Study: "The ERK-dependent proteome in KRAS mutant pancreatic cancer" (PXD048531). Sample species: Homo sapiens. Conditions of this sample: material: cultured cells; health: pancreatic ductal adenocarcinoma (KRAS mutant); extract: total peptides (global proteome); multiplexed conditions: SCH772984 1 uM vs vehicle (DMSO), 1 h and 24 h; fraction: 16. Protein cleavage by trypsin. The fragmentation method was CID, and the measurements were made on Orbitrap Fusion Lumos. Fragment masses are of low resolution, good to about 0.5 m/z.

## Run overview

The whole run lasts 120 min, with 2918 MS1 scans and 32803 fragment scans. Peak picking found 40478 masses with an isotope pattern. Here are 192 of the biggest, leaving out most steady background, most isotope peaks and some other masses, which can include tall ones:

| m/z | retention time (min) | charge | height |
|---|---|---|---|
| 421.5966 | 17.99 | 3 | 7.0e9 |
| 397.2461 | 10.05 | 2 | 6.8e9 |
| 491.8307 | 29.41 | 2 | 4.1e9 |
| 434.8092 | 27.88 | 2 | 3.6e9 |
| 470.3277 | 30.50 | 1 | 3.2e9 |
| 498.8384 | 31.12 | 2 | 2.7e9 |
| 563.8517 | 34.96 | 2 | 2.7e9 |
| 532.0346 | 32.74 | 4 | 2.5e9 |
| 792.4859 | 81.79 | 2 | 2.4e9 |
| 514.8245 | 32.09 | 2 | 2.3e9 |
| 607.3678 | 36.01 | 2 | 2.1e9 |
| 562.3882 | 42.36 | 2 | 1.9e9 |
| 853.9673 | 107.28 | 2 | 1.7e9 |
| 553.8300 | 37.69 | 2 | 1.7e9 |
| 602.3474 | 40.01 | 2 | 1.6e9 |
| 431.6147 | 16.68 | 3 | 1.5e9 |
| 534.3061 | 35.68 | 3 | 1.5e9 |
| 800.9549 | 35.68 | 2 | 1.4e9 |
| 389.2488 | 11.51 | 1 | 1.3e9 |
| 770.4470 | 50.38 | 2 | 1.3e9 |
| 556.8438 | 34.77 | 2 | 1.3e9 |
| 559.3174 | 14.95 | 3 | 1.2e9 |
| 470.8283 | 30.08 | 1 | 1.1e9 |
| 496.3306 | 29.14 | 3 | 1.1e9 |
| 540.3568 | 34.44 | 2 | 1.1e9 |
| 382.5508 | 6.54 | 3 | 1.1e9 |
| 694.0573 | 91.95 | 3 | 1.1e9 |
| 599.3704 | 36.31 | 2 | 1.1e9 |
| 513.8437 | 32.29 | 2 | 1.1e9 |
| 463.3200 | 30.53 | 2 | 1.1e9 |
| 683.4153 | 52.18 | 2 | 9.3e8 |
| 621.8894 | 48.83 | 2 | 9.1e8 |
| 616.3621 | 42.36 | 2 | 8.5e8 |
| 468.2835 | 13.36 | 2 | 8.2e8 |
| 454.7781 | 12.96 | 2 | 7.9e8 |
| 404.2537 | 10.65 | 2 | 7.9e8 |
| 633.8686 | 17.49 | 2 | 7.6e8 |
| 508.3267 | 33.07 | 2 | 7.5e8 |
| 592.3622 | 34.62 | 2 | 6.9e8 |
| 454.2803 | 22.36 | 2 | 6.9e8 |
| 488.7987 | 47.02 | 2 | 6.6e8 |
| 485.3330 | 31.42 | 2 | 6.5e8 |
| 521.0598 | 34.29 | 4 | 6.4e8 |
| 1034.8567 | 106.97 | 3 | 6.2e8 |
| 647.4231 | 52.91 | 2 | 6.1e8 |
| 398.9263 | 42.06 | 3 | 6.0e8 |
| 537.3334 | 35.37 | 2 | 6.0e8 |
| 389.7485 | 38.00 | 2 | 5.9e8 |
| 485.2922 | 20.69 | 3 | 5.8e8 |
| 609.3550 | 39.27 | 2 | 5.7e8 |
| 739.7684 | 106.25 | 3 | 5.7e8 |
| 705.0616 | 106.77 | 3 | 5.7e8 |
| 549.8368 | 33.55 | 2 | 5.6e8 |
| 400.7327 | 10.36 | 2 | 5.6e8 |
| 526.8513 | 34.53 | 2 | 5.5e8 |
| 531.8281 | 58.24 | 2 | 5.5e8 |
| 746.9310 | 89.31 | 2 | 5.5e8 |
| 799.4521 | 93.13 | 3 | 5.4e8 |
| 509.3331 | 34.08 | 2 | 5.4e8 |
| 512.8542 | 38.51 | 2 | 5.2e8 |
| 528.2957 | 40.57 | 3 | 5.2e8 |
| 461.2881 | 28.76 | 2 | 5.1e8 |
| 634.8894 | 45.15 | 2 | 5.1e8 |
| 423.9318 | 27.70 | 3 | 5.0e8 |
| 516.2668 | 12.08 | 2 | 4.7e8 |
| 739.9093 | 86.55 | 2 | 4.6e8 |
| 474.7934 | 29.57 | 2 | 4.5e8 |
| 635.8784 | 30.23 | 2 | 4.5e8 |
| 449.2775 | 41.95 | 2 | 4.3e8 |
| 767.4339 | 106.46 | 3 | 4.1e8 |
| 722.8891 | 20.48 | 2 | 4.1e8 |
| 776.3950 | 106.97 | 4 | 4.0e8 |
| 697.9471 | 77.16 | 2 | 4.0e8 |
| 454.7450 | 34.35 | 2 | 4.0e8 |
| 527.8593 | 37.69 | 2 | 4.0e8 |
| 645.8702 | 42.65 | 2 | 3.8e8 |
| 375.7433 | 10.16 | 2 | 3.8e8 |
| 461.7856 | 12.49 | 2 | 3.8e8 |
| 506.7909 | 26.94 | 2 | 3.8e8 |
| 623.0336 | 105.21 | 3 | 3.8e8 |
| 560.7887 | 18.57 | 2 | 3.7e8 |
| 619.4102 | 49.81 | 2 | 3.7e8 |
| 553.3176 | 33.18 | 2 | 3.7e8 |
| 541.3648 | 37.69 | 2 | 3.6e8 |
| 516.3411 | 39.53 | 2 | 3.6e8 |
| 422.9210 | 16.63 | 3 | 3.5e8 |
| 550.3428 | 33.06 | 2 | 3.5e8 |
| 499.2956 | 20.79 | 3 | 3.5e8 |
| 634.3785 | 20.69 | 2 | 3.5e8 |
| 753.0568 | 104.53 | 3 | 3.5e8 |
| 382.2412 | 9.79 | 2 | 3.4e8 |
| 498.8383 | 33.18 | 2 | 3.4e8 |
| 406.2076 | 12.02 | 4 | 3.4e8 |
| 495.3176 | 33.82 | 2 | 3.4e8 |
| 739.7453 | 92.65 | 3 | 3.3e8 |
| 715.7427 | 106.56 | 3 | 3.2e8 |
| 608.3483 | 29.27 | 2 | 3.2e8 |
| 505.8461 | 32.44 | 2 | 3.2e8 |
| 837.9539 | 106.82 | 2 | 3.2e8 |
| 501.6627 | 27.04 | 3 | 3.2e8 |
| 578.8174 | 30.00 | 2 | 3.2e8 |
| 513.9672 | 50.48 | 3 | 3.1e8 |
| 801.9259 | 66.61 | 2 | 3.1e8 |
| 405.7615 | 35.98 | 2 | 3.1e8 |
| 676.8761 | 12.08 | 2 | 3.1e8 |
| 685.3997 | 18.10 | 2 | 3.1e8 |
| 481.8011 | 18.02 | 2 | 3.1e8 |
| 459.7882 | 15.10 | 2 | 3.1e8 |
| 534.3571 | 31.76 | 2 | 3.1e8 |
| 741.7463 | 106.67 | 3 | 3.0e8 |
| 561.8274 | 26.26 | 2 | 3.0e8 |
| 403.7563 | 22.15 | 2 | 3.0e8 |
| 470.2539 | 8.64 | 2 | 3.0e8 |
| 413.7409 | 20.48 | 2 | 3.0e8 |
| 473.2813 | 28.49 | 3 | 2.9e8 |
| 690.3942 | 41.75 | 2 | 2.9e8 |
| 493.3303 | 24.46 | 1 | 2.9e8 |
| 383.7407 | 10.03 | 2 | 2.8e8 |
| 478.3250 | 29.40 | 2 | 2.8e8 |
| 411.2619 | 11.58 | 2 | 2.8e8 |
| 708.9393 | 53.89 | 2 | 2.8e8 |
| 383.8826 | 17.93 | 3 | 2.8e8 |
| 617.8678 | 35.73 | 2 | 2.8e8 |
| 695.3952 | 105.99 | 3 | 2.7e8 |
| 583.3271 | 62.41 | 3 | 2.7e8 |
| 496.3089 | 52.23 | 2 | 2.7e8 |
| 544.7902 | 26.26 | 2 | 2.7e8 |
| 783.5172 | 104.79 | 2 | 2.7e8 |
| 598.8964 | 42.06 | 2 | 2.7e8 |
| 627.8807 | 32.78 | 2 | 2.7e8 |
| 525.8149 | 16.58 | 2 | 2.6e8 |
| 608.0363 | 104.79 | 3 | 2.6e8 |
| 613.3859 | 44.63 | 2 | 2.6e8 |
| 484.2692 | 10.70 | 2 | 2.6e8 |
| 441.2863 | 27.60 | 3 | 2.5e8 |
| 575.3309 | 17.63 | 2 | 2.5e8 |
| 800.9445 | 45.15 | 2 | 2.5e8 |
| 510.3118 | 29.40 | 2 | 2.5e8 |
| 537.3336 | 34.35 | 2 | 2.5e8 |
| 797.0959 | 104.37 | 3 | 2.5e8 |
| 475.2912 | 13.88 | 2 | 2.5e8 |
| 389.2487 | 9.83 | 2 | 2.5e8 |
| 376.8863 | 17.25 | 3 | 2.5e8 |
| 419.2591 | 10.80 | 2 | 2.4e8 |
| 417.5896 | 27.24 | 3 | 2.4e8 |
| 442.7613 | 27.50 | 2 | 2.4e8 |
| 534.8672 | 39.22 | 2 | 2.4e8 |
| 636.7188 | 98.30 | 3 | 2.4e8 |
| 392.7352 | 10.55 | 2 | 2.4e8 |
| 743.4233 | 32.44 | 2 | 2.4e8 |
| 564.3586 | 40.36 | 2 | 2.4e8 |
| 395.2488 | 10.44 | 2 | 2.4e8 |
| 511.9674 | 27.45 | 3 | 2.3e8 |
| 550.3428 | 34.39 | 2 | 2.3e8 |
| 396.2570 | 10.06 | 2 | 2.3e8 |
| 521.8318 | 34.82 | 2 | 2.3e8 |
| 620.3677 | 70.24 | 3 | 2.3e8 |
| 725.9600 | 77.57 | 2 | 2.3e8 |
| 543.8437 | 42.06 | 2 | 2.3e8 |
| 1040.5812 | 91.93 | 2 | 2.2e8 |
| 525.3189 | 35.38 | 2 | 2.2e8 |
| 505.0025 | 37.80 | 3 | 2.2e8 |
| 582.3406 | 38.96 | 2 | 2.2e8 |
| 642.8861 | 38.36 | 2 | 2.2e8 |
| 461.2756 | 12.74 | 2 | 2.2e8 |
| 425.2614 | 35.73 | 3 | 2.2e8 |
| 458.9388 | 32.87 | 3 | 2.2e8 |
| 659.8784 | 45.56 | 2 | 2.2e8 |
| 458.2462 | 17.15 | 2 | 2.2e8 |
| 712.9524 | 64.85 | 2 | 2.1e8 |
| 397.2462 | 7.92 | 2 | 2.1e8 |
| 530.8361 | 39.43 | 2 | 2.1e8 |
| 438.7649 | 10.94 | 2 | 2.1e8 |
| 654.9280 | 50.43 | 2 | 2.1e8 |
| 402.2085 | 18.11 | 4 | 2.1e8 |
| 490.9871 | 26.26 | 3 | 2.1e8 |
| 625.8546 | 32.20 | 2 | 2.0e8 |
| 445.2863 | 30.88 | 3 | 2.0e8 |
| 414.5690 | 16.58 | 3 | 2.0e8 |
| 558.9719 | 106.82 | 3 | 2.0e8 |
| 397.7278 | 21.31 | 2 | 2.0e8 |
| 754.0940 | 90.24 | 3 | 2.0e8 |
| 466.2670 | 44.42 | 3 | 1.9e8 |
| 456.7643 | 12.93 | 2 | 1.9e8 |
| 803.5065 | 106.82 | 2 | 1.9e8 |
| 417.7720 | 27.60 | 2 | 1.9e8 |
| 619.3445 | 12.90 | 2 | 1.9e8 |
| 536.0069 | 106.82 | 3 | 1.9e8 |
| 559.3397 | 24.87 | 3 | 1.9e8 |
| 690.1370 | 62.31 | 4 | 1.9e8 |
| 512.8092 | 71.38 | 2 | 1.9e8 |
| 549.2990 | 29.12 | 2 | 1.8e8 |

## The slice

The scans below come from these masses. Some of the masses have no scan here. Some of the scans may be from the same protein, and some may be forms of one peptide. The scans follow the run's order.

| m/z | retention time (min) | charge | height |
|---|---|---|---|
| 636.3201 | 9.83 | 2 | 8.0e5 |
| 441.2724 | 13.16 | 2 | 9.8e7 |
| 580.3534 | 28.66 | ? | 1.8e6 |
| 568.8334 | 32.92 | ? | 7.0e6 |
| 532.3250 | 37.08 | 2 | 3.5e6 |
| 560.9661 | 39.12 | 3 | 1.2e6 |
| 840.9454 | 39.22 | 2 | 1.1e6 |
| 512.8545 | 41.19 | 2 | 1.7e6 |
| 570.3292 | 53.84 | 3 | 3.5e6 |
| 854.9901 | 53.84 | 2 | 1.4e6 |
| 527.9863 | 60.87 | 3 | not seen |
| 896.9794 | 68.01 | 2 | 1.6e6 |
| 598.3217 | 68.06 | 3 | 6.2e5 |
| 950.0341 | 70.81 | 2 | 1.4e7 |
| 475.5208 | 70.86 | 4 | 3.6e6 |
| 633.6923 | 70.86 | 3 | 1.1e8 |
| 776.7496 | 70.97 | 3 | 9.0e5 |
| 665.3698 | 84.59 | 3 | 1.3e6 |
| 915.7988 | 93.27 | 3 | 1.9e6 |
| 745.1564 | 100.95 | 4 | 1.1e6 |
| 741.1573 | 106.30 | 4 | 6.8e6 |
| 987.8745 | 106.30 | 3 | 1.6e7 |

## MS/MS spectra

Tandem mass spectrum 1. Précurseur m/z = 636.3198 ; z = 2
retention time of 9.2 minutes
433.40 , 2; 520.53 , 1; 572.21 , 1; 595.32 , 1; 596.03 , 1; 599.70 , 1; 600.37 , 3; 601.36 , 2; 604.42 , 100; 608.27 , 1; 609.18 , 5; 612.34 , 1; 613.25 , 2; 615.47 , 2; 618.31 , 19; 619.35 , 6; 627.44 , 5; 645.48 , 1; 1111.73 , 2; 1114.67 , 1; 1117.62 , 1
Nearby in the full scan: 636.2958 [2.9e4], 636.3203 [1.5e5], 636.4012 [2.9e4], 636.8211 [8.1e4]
Fragment assignments: y6-NH3 = 618.31; a3 = 609.18; prec-H2O^2 = 627.44
Shortlist:
#1 [+304.2071]-ANM[+15.9949]ASSSQR (confidence 60%)
#2 anything else (confidence 40%)

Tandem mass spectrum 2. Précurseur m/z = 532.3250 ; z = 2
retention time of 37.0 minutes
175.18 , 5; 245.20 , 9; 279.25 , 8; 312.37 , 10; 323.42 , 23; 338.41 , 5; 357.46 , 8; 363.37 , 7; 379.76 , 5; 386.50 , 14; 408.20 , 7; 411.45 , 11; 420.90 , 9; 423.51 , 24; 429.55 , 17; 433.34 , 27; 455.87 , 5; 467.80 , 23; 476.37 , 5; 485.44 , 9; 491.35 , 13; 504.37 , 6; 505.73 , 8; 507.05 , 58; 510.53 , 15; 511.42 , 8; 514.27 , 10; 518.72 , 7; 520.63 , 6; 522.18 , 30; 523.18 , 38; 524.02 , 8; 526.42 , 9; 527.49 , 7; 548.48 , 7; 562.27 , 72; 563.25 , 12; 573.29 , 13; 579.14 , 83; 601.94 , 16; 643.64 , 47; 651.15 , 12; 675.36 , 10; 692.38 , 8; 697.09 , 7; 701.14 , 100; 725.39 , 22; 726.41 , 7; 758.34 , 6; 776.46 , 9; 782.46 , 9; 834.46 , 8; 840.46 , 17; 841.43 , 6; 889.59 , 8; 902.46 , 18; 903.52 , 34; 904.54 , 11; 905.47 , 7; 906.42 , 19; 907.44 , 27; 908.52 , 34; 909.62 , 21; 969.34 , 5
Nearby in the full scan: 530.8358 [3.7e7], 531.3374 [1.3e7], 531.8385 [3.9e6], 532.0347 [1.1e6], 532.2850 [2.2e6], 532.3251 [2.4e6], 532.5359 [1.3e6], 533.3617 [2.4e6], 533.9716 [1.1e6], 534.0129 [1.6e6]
Fragment assignments: y1 +R = 175.18; y5 = 573.29; b2 +[+304.2071]-GE = 491.35; b3 +A = 562.27; b4 +I = 675.36; b5 +T = 776.46; b6 +L = 889.59; b5-H2O = 758.34; prec-H2O^2 = 523.18; b3 isotope = 563.25
Shortlist:
#1 [+304.2071]-GEAITLR (confidence 90%)

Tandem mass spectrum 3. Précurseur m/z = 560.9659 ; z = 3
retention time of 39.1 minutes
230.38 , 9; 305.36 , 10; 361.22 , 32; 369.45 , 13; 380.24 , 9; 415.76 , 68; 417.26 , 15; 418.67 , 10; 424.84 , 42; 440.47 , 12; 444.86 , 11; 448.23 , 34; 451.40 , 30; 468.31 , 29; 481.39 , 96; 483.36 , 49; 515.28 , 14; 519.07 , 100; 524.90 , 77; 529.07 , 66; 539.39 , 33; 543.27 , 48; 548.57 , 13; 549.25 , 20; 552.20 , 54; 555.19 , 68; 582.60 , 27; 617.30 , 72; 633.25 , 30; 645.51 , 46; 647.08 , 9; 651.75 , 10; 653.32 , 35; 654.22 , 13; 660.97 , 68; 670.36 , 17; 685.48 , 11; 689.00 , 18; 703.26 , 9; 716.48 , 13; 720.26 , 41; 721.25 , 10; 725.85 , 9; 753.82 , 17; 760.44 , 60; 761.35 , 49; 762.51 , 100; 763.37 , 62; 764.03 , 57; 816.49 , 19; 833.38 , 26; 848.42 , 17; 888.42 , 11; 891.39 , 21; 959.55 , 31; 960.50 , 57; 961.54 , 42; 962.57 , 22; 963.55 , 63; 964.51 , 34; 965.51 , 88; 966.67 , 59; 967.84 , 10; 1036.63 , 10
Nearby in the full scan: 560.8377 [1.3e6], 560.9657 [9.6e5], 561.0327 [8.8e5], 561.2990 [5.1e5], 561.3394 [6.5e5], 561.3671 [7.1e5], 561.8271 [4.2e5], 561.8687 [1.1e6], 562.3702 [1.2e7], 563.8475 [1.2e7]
Fragment assignments: y3 +GER = 361.22; y4 +S = 448.23; y5 +A = 519.07; y6 +N = 633.25; y7 +S = 720.26; y8 +I = 833.38; y8^2 = 417.26; b7 = 848.42; b7^2 = 424.84; b8^2 +I = 481.39; b11^2 +SNA = 617.30; b12^2 +S = 660.97; b14^2 +GE = 753.82; y7-NH3 = 703.26; y11^2 or b9^2 = 524.90; prec-H2O^3 = 555.19; y7 isotope = 721.25
Shortlist:
#1 [+304.2071]-VASAGSAISNASGER (confidence 90%)

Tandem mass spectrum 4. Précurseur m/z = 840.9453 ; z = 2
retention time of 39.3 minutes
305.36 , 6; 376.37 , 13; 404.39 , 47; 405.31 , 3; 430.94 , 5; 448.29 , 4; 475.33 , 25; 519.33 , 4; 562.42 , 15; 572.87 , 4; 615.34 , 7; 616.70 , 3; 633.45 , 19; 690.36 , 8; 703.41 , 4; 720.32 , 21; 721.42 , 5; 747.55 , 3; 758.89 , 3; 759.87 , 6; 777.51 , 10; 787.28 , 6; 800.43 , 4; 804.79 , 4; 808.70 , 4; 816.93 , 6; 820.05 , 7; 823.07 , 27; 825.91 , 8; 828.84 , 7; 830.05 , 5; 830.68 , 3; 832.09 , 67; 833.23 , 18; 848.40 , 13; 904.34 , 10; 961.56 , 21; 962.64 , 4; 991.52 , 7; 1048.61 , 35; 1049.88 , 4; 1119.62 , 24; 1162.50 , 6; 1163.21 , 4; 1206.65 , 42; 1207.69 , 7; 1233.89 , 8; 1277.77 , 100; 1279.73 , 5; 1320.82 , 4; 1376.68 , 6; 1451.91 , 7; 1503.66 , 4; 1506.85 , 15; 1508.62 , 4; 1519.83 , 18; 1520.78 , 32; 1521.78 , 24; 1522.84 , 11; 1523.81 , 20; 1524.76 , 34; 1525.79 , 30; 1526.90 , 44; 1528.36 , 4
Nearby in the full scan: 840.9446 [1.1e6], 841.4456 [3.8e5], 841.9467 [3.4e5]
The same neutral mass as scan 3, in a different charge state and at about the same time. The peaks in common include that scan's b7, y4, y5 and y7.
Fragment assignments: y4 = 448.29; y5 +A = 519.33; y7 +SN = 720.32; y9 +AI = 904.34; y10 +S = 991.52; y11 +G = 1048.61; y12 +A = 1119.62; y13 +S = 1206.65; y14 +A = 1277.77; b1 +[+304.2071]-V = 404.39; b2 +A = 475.33; b3 +S = 562.42; b5 +AG = 690.36; b6 +S = 777.51; b7 +A = 848.40; b8 +I = 961.56; b11 +SNA = 1233.89; b12 +S = 1320.82; b14 +GE = 1506.85; y7-NH3 = 703.41; b7-H2O = 830.68; a1 = 376.37; b4 or y6 = 633.45; prec-H2O^2 = 832.09; b1 isotope = 405.31; y7 isotope = 721.42; b8 isotope = 962.64; y13 isotope = 1207.69
Shortlist:
#1 [+304.2071]-VASAGSAISNASGER (confidence 99%)

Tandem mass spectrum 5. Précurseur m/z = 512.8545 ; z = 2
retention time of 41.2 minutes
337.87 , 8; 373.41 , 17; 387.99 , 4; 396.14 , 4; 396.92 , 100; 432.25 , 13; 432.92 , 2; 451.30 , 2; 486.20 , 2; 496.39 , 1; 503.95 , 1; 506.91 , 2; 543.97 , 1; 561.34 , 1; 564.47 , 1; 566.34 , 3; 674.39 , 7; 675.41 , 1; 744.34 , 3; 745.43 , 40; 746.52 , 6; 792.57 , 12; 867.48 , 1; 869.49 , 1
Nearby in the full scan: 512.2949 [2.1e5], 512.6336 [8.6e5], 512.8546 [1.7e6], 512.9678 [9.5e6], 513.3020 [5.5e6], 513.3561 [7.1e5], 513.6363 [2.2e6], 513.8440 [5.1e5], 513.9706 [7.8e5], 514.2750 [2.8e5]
Fragment assignments: none made
Shortlist: no confident match

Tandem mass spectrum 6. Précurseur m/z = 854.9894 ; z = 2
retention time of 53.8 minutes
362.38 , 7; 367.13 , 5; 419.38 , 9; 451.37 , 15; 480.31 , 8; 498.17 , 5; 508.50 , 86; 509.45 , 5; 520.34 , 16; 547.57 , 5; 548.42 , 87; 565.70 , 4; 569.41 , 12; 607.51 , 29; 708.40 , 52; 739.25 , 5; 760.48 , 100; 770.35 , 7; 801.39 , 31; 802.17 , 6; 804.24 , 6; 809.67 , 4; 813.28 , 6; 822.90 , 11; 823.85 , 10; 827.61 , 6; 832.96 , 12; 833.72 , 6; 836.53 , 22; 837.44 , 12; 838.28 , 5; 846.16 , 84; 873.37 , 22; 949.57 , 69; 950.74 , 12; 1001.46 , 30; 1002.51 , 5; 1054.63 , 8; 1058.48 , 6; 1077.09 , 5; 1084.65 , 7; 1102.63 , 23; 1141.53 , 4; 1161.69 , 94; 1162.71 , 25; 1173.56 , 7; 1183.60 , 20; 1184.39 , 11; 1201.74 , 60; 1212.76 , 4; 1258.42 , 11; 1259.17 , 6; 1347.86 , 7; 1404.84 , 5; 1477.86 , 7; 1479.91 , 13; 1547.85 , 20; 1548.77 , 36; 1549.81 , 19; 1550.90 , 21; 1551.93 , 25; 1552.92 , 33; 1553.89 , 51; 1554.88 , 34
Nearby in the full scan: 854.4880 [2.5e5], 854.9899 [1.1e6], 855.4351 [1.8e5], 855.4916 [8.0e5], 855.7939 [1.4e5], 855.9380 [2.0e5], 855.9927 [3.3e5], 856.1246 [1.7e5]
Fragment assignments: y1 +K[+304.2071] = 451.37; y2 +G = 508.50; y3 +V = 607.51; y4 +T = 708.40; y5 +Q = 836.53; y6 +L = 949.57; y8 +PD = 1161.69; y10 +GE = 1347.86; b1 +[+304.2071]-G = 362.38; b2 +G = 419.38; b3 +E = 548.42; b5 +PD = 760.48; b6 +L = 873.37; b7 +Q = 1001.46; b8 +T = 1102.63; b9 +V = 1201.74; b8-H2O = 1084.65; b9-H2O = 1183.60; a3 = 520.34; prec-H2O^2 = 846.16; y2 isotope = 509.45; y5 isotope = 837.44; y6 isotope = 950.74; b7 isotope = 1002.51; y8 isotope = 1162.71
Shortlist:
#1 [+304.2071]-GGEPDLQTVGK[+304.2071] (confidence 99%)

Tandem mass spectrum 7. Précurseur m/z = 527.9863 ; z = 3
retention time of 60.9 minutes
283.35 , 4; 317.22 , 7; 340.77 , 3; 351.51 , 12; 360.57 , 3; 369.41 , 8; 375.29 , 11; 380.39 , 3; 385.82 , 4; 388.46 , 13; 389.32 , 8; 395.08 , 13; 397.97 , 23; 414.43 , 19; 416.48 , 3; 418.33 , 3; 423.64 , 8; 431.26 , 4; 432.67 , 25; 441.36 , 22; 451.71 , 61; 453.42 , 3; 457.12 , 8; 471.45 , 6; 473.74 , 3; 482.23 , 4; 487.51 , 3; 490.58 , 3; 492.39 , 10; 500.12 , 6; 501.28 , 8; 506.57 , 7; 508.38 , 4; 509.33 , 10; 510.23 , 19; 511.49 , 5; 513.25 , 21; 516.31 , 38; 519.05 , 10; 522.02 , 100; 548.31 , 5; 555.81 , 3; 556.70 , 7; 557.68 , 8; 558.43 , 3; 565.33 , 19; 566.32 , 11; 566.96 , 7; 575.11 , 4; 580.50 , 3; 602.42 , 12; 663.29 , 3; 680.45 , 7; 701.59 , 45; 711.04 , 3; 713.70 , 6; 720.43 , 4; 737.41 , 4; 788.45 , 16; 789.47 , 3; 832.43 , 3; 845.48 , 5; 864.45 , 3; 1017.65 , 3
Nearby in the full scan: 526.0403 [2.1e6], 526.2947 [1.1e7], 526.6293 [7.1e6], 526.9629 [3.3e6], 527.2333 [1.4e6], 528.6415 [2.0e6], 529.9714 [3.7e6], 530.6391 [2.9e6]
Fragment assignments: y2 +NK[+304.2071] = 565.33; y3 +D = 680.45; y4 +G = 737.41; y5^2 +G = 397.97; y6^2 +S = 441.36; b1 +[+304.2071]-I = 418.33; b3 +LA = 602.42; b4 +V = 701.59; b5 +S = 788.45; b5^2 = 395.08; b6 +G = 845.48; b6^2 = 423.64; b7^2 +G = 451.71; b8 +D = 1017.65; b8^2 = 509.33; y4-NH3 = 720.43; b2-H2O = 513.25; b6-H2O^2 = 414.43; prec-H2O^3 = 522.02; b5 isotope = 789.47
Shortlist:
#1 [+304.2071]-ILAVSGGDNK[+304.2071] (confidence 99%)

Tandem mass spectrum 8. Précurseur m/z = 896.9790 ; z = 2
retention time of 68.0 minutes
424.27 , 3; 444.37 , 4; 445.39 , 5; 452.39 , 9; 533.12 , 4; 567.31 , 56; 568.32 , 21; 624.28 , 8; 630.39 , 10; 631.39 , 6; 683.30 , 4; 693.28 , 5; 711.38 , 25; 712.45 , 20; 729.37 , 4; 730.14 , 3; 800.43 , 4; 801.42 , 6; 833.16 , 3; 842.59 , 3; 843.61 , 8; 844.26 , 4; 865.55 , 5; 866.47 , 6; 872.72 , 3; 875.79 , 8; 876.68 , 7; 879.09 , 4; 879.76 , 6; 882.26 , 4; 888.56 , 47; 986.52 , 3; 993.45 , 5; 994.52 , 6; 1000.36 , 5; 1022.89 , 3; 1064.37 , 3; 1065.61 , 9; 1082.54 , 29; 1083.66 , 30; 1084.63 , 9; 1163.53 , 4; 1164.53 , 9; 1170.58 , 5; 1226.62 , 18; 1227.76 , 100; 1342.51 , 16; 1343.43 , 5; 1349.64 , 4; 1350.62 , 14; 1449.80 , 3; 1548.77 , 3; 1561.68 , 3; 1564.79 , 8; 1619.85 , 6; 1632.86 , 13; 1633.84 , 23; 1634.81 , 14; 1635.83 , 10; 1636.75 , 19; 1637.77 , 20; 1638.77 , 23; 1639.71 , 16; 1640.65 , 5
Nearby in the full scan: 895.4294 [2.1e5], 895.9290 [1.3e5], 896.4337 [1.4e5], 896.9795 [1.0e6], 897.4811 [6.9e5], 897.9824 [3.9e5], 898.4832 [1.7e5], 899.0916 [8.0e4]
Fragment assignments: y4 = 444.37; y6 +GE = 630.39; y7 +V = 729.37; y8 +A = 800.43; y11 +PGQ = 1082.54; y13 +GS = 1226.62; b1 +[+304.2071]-F = 452.39; b2 +D = 567.31; b3 +G = 624.28; b4 +S = 711.38; b6 +PG = 865.55; b7 +Q = 993.45; b9 +AV = 1163.53; b11 +GE = 1349.64; y11-NH3 = 1065.61; b4-H2O = 693.28; a1 = 424.27; a4 = 683.30; b2 isotope = 568.32
Shortlist:
#1 [+304.2071]-FDGSPGQAVGEVVAR (confidence 99%)

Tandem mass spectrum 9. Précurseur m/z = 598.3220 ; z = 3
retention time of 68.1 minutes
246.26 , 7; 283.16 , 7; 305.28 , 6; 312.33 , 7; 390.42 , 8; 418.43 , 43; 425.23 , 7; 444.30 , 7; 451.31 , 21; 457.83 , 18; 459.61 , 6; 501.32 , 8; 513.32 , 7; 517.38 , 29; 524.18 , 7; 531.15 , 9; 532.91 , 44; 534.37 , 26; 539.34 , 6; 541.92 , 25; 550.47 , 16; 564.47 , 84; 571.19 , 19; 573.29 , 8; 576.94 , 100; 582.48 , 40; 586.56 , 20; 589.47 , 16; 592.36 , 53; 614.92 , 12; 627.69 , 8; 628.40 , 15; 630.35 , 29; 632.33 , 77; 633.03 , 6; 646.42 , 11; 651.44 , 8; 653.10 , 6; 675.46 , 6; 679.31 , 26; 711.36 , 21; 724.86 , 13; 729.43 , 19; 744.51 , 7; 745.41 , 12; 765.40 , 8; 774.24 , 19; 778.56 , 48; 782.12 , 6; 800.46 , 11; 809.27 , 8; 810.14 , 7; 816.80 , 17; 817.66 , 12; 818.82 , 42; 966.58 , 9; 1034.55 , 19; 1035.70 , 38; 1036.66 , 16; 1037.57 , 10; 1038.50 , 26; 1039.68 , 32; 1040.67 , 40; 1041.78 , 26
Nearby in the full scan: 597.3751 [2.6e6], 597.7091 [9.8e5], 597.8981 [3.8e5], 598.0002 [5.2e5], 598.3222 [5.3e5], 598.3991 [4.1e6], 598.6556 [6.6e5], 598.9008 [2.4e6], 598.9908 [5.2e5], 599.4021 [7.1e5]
Same neutral mass as scan 8, in a different charge state and at about the same time. Recurring here: scan 8's b4, y4, y6, y7 and y8.
Fragment assignments: y2 +AR = 246.26; y4 +VV = 444.30; y5 +E = 573.29; y6 +G = 630.35; y7 +V = 729.43; y8 +A = 800.46; y11^2 +PGQ = 541.92; b4 = 711.36; b8^2 = 532.91; b9^2 +V = 582.48; b11^2 +GE = 675.46; b12^2 +V = 724.86; b13-H2O^2 = 765.40; a2 = 539.34; prec-H2O^3 = 592.36
Shortlist:
#1 [+304.2071]-FDGSPGQAVGEVVAR (confidence 99%)

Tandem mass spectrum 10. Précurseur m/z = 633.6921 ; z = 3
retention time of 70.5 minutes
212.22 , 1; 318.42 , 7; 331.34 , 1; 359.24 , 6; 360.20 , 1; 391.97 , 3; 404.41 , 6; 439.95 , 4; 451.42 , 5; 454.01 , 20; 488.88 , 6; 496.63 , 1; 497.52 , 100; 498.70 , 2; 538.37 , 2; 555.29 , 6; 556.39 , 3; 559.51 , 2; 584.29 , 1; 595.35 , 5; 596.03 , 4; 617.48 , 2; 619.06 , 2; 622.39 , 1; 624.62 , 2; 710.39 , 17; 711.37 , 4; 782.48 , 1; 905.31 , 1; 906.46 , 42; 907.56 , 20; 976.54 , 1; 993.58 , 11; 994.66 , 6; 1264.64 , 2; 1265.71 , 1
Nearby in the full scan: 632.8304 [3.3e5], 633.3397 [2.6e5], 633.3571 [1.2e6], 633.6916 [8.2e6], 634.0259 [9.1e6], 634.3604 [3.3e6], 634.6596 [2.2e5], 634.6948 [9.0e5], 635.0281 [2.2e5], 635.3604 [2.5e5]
Fragment assignments: y1 +K[+304.2071] = 451.42; y2 +S = 538.37; y3^2 +P = 318.42; y4 +F = 782.48; y4^2 = 391.97; y6 +PN = 993.58; y6^2 = 497.52; y8^2 +PV = 595.35; b4 = 710.39; b5^2 +P = 404.41; b6 +V = 906.46; b6^2 = 454.01; b9 +PNF = 1264.64; b4 isotope = 711.37; b6 isotope = 907.56; y6 isotope = 994.66; b9 isotope = 1265.71
Shortlist:
#1 [+304.2071]-YGGQPVPNFPSK[+304.2071] (confidence 99%)

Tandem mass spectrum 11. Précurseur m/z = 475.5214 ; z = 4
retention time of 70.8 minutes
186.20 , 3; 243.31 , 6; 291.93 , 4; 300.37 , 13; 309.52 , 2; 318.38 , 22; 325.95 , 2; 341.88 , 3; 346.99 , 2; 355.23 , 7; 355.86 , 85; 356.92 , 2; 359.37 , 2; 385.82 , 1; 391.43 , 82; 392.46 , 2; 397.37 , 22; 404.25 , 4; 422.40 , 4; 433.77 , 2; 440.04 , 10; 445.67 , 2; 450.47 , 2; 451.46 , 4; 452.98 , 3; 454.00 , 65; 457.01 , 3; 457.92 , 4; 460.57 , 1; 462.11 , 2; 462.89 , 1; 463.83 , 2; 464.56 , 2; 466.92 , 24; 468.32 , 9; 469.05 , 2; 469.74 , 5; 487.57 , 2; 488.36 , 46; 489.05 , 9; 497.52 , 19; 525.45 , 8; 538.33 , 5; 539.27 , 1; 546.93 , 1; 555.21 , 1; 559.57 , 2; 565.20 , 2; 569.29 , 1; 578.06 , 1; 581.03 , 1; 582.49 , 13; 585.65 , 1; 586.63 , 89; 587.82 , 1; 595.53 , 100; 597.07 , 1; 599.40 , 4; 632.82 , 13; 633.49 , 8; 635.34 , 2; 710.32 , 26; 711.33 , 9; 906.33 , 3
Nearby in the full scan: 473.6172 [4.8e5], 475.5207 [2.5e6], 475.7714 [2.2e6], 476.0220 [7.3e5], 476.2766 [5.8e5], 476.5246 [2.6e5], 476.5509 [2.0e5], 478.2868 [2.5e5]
Same neutral mass as scan 10, at another charge and at about the same time. Shared peaks include scan 10's b4, b6^2, y1, y3^2, y6^2 and y8^2.
Fragment assignments: y1 +K[+304.2071] = 451.46; y3 +PS = 635.34; y3^2 = 318.38; y6^2 +PNF = 497.52; y8^2 +PV = 595.53; b1 +[+304.2071]-Y = 468.32; b2 +G = 525.45; b3 +G = 582.49; b4 +Q = 710.32; b4^2 = 355.86; b6^2 +PV = 454.00; b8^2 +PN = 559.57; b9^2 +F = 632.82; y6-H2O^2 = 488.36; b4 isotope = 711.33
Shortlist:
#1 [+304.2071]-YGGQPVPNFPSK[+304.2071] (confidence 99%)

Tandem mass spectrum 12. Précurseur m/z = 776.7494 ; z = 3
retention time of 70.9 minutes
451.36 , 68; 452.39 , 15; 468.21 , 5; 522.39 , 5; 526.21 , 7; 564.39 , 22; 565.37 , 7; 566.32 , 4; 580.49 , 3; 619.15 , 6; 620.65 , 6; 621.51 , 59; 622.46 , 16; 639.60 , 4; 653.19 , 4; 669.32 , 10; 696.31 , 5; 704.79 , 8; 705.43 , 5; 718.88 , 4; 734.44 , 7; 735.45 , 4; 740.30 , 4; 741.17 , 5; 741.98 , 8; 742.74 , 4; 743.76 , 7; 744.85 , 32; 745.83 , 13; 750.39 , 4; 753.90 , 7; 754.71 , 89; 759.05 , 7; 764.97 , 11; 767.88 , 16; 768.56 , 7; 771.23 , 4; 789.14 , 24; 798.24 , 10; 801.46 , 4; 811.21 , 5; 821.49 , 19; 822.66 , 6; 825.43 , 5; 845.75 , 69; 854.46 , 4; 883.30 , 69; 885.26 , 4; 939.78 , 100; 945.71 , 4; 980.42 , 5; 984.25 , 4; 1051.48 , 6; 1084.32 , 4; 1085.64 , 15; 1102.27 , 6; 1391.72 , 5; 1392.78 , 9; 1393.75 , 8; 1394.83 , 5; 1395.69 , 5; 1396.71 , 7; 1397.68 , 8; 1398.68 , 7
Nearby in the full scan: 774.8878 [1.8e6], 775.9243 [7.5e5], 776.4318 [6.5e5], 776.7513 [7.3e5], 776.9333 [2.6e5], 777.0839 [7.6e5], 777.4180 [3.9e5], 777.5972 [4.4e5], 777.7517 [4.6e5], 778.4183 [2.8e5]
Fragment assignments: y1 +K[+304.2071] = 451.36; y2 +I = 564.39; y3 +G = 621.51; y4 +I = 734.44; y5 +S = 821.49; y10^2 = 639.60; b6 = 980.42; b7 +A = 1051.48; b11^2 = 704.79; b12^2 +V = 754.71; b13^2 +S = 798.24; b15^2 +IG = 883.30; b16^2 +I = 939.78; b13-H2O^2 = 789.14; y1 isotope = 452.39; y2 isotope = 565.37; y3 isotope = 622.46; y4 isotope = 735.45; y5 isotope = 822.66
Shortlist:
#1 [+304.2071]-TVDC[+57.0215]AEAGQGDVSIGIK[+304.2071] (confidence 99%)

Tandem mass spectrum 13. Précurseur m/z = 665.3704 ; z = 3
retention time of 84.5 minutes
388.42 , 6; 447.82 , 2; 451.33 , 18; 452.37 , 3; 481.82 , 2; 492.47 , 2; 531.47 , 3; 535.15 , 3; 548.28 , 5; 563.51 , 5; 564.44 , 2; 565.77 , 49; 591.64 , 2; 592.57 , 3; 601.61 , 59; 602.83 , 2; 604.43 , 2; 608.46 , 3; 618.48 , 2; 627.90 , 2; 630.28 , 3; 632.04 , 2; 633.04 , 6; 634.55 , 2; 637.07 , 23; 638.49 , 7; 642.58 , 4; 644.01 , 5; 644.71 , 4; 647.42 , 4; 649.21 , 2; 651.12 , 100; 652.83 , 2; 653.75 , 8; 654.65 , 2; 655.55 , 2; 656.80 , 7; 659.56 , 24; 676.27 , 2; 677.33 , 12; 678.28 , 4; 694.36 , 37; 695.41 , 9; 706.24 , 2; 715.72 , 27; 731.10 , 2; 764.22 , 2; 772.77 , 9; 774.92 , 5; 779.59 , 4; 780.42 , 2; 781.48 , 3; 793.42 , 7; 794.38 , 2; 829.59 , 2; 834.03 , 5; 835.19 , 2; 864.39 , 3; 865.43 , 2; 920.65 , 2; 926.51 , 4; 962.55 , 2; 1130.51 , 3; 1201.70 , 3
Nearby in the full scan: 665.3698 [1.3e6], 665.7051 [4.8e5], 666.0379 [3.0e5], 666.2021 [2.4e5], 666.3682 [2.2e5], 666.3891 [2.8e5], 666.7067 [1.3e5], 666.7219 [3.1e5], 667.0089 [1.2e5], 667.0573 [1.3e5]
Fragment assignments: y1 +K[+304.2071] = 451.33; y3 +EN = 694.36; y4 +V = 793.42; y8^2 = 608.46; b2 +[+304.2071]-LL = 531.47; b4 +TF = 779.59; b5 +M[+15.9949] = 926.51; b7 +GM[+15.9949] = 1130.51; b7^2 = 565.77; b8 +A = 1201.70; b8^2 = 601.61; b9^2 +V = 651.12; b10^2 +E = 715.72; b11^2 +N = 772.77; y2-NH3 = 548.28; y3-NH3 = 677.33; a3 = 604.43; prec-H2O^3 = 659.56; y1 isotope = 452.37; y3-NH3 isotope = 678.28; y3 isotope = 695.41; b4 isotope = 780.42; y4 isotope = 794.38
Shortlist:
#1 [+304.2071]-LLTFM[+15.9949]GM[+15.9949]AVENK[+304.2071] (confidence 99%)

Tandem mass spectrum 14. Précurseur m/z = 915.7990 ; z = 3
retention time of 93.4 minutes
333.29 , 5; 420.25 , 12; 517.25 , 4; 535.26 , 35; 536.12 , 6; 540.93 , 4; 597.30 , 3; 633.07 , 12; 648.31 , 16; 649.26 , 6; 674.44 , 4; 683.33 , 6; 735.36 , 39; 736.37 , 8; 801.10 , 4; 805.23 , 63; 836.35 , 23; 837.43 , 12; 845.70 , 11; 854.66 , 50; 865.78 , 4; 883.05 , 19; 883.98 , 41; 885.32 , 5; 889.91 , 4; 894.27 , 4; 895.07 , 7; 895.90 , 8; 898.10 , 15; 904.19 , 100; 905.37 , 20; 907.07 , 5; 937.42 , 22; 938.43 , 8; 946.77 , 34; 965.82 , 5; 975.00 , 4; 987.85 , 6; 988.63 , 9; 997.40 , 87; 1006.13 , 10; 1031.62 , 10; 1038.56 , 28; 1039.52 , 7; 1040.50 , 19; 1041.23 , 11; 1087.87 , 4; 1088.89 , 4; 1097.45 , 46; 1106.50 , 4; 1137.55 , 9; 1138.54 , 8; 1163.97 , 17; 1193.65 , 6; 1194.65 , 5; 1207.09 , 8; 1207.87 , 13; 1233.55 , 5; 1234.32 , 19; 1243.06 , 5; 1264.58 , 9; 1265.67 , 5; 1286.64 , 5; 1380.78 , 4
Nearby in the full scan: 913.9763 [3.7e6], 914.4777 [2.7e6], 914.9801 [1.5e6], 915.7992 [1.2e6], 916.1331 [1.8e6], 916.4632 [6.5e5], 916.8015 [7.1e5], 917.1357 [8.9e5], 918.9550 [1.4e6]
Fragment assignments: y3 +ASR = 333.29; y4 +S = 420.25; y5 +D = 535.26; y6 +L = 648.31; y7 +S = 735.36; y8 +T = 836.35; y9 +T = 937.42; y10 +T = 1038.56; y11 +V = 1137.55; y13 +NE = 1380.78; b7 = 1193.65; b8 +A = 1264.58; b11^2 +TNE = 805.23; b12^2 +V = 854.66; b15^2 +TTT = 1006.13; b18^2 +SLD = 1163.97; b19^2 +S = 1207.09; y5-H2O = 517.25; b12-H2O^2 = 845.70; b14-H2O^2 = 946.77; b16-H2O^2 = 1040.50; y5 isotope = 536.12; y6 isotope = 649.26; y7 isotope = 736.37; y9 isotope = 938.43; y10 isotope = 1039.52; y11 isotope = 1138.54; b7 isotope = 1194.65; b8 isotope = 1265.67
Shortlist:
#1 [+304.2071]-QQYLQDLATNEVTTTSLDSASR (confidence 99%)

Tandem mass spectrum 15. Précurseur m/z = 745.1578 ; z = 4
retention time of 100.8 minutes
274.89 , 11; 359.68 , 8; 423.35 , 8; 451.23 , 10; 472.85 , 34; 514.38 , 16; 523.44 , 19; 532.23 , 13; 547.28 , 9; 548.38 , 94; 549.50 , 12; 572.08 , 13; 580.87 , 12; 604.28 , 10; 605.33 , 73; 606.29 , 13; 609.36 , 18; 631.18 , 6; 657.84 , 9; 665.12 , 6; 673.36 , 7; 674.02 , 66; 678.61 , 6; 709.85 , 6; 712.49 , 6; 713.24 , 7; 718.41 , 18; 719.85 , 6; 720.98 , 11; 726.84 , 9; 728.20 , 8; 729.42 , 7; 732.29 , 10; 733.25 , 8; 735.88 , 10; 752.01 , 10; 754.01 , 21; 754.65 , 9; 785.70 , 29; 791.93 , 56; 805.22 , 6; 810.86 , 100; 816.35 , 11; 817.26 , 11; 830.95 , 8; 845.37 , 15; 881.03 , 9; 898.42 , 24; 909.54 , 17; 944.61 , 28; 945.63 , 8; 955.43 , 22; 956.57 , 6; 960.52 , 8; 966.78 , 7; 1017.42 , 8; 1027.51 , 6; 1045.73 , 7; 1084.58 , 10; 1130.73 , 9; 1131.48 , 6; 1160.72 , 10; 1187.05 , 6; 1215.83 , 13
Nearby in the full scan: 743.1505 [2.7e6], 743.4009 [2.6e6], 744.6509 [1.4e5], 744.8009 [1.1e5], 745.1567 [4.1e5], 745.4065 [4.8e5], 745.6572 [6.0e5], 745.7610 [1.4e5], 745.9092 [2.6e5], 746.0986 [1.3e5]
Fragment assignments: y1 +K[+304.2071] = 451.23; y2 +P = 548.38; y2^2 = 274.89; y3 +G = 605.33; y4 +L = 718.41; y4^2 = 359.68; y11^2 = 752.01; y12^2 +E = 816.35; y13^2 +E = 881.03; y14^2 +G = 909.54; y15^2 +D = 966.78; b4 = 732.29; b5 +I = 845.37; b6 +V = 944.61; b6^2 = 472.85; b7 +T = 1045.73; b8 +D = 1160.72; b10^2 +GE = 674.02; b15^2 = 960.52; b18^2 +IQV = 1130.73; b19^2 +L = 1187.05; b20^2 +G = 1215.83; b7-H2O = 1027.51; y16^2 or b16^2 = 1017.42; y2 isotope = 549.50; y3 isotope = 606.29
Shortlist:
#1 [+304.2071]-AQVEIVTDGEEPAEM[+15.9949]IQVLGPK[+304.2071] (confidence 98%)

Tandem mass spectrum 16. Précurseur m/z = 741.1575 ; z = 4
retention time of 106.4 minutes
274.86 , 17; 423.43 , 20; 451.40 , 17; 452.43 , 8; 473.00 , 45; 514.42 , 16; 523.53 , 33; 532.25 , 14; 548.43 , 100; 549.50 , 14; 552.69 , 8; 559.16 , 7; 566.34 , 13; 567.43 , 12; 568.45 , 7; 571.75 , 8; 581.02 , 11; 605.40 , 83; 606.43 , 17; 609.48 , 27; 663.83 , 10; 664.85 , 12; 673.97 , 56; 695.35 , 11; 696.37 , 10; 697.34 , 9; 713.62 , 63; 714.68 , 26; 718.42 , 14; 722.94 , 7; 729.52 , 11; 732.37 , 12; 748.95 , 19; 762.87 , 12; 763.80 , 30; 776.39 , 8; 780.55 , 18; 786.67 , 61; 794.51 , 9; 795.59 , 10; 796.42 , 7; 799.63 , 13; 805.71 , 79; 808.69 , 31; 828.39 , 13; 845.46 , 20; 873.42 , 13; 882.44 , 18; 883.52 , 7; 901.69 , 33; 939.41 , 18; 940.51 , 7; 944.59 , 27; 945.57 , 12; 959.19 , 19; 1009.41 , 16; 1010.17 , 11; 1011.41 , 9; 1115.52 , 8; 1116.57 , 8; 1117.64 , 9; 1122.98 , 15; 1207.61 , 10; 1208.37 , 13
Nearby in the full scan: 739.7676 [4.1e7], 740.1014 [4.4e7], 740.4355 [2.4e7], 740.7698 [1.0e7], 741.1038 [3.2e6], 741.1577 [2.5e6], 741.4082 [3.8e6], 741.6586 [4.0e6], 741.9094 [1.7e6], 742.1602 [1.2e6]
Relative to scan 15, this peptide measures about 16.00 Da lighter. The peaks in common include that scan's b5, b6, b10^2, y1, y2, y2^2, y3 and y4. Shifted by that mass, divided by the ion's charge: that scan's b20^2 to 1207.61, y12^2 to 808.69, y14^2 to 901.69, y15^2 to 959.19.
Fragment assignments: y1 +K[+304.2071] = 451.40; y2 +P = 548.43; y2^2 = 274.86; y3 +G = 605.40; y4 +L = 718.42; y6 +QV = 945.57; y12^2 = 808.69; y14^2 +GE = 901.69; y15^2 +D = 959.19; y18^2 +IVT = 1115.52; b4 = 732.37; b5 +I = 845.46; b6 +V = 944.59; b7^2 +T = 523.53; b10^2 +DGE = 673.97; b12^2 +EP = 786.67; b20^2 = 1207.61; b11-H2O^2 = 729.52; y12-H2O^2 or y5-H2O = 799.63; y16^2 or b16^2 = 1009.41; y2 isotope = 549.50; y3 isotope = 606.43
Shortlist:
#1 [+304.2071]-AQVEIVTDGEEPAEMIQVLGPK[+304.2071] (confidence 99%)

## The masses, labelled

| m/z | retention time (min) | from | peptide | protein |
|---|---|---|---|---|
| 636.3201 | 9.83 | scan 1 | [+304.2071]-ANM[+15.9949]ASSSQR (uncertain) | CETN2, if the peptide is right |
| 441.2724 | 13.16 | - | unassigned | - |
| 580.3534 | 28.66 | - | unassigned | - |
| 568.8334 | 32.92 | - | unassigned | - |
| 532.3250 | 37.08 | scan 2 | [+304.2071]-GEAITLR | SIPA1 |
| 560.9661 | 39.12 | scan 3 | [+304.2071]-VASAGSAISNASGER | MIB1 |
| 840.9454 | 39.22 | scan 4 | [+304.2071]-VASAGSAISNASGER | MIB1 |
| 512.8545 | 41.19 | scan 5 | unassigned | - |
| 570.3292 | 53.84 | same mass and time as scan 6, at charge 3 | [+304.2071]-GGEPDLQTVGK[+304.2071] | GNL2 |
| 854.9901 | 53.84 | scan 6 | [+304.2071]-GGEPDLQTVGK[+304.2071] | GNL2 |
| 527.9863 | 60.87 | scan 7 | [+304.2071]-ILAVSGGDNK[+304.2071] | SEC13 |
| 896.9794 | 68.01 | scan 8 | [+304.2071]-FDGSPGQAVGEVVAR | SIPA1 |
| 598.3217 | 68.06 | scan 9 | [+304.2071]-FDGSPGQAVGEVVAR | SIPA1 |
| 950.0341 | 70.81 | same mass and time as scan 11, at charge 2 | [+304.2071]-YGGQPVPNFPSK[+304.2071] | FLNA |
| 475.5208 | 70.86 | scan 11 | [+304.2071]-YGGQPVPNFPSK[+304.2071] | FLNA |
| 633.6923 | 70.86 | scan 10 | [+304.2071]-YGGQPVPNFPSK[+304.2071] | FLNA |
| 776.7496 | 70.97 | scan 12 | [+304.2071]-TVDC[+57.0215]AEAGQGDVSIGIK[+304.2071] | FLNA |
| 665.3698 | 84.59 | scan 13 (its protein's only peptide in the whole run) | [+304.2071]-LLTFM[+15.9949]GM[+15.9949]AVENK[+304.2071] | EIF3M (rests on one peptide) |
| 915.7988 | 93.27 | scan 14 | [+304.2071]-QQYLQDLATNEVTTTSLDSASR | SIPA1 |
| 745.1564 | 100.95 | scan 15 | [+304.2071]-AQVEIVTDGEEPAEM[+15.9949]IQVLGPK[+304.2071] | CAPG |
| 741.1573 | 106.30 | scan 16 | [+304.2071]-AQVEIVTDGEEPAEMIQVLGPK[+304.2071] | CAPG |
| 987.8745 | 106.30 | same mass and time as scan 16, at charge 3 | [+304.2071]-AQVEIVTDGEEPAEMIQVLGPK[+304.2071] | CAPG |

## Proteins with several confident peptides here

- Scans 2, 8, 9 and 14: 3 peptides of Signal-induced proliferation-associated protein 1 (SIPA1, Q96FS4). These scans cover residues 533-554 and 654-675 of its 1042 residues.
- Scans 10, 11 and 12: 2 peptides of Filamin-A (FLNA, P21333). These scans cover residues 793-809 and 1235-1246 of its 2647 residues.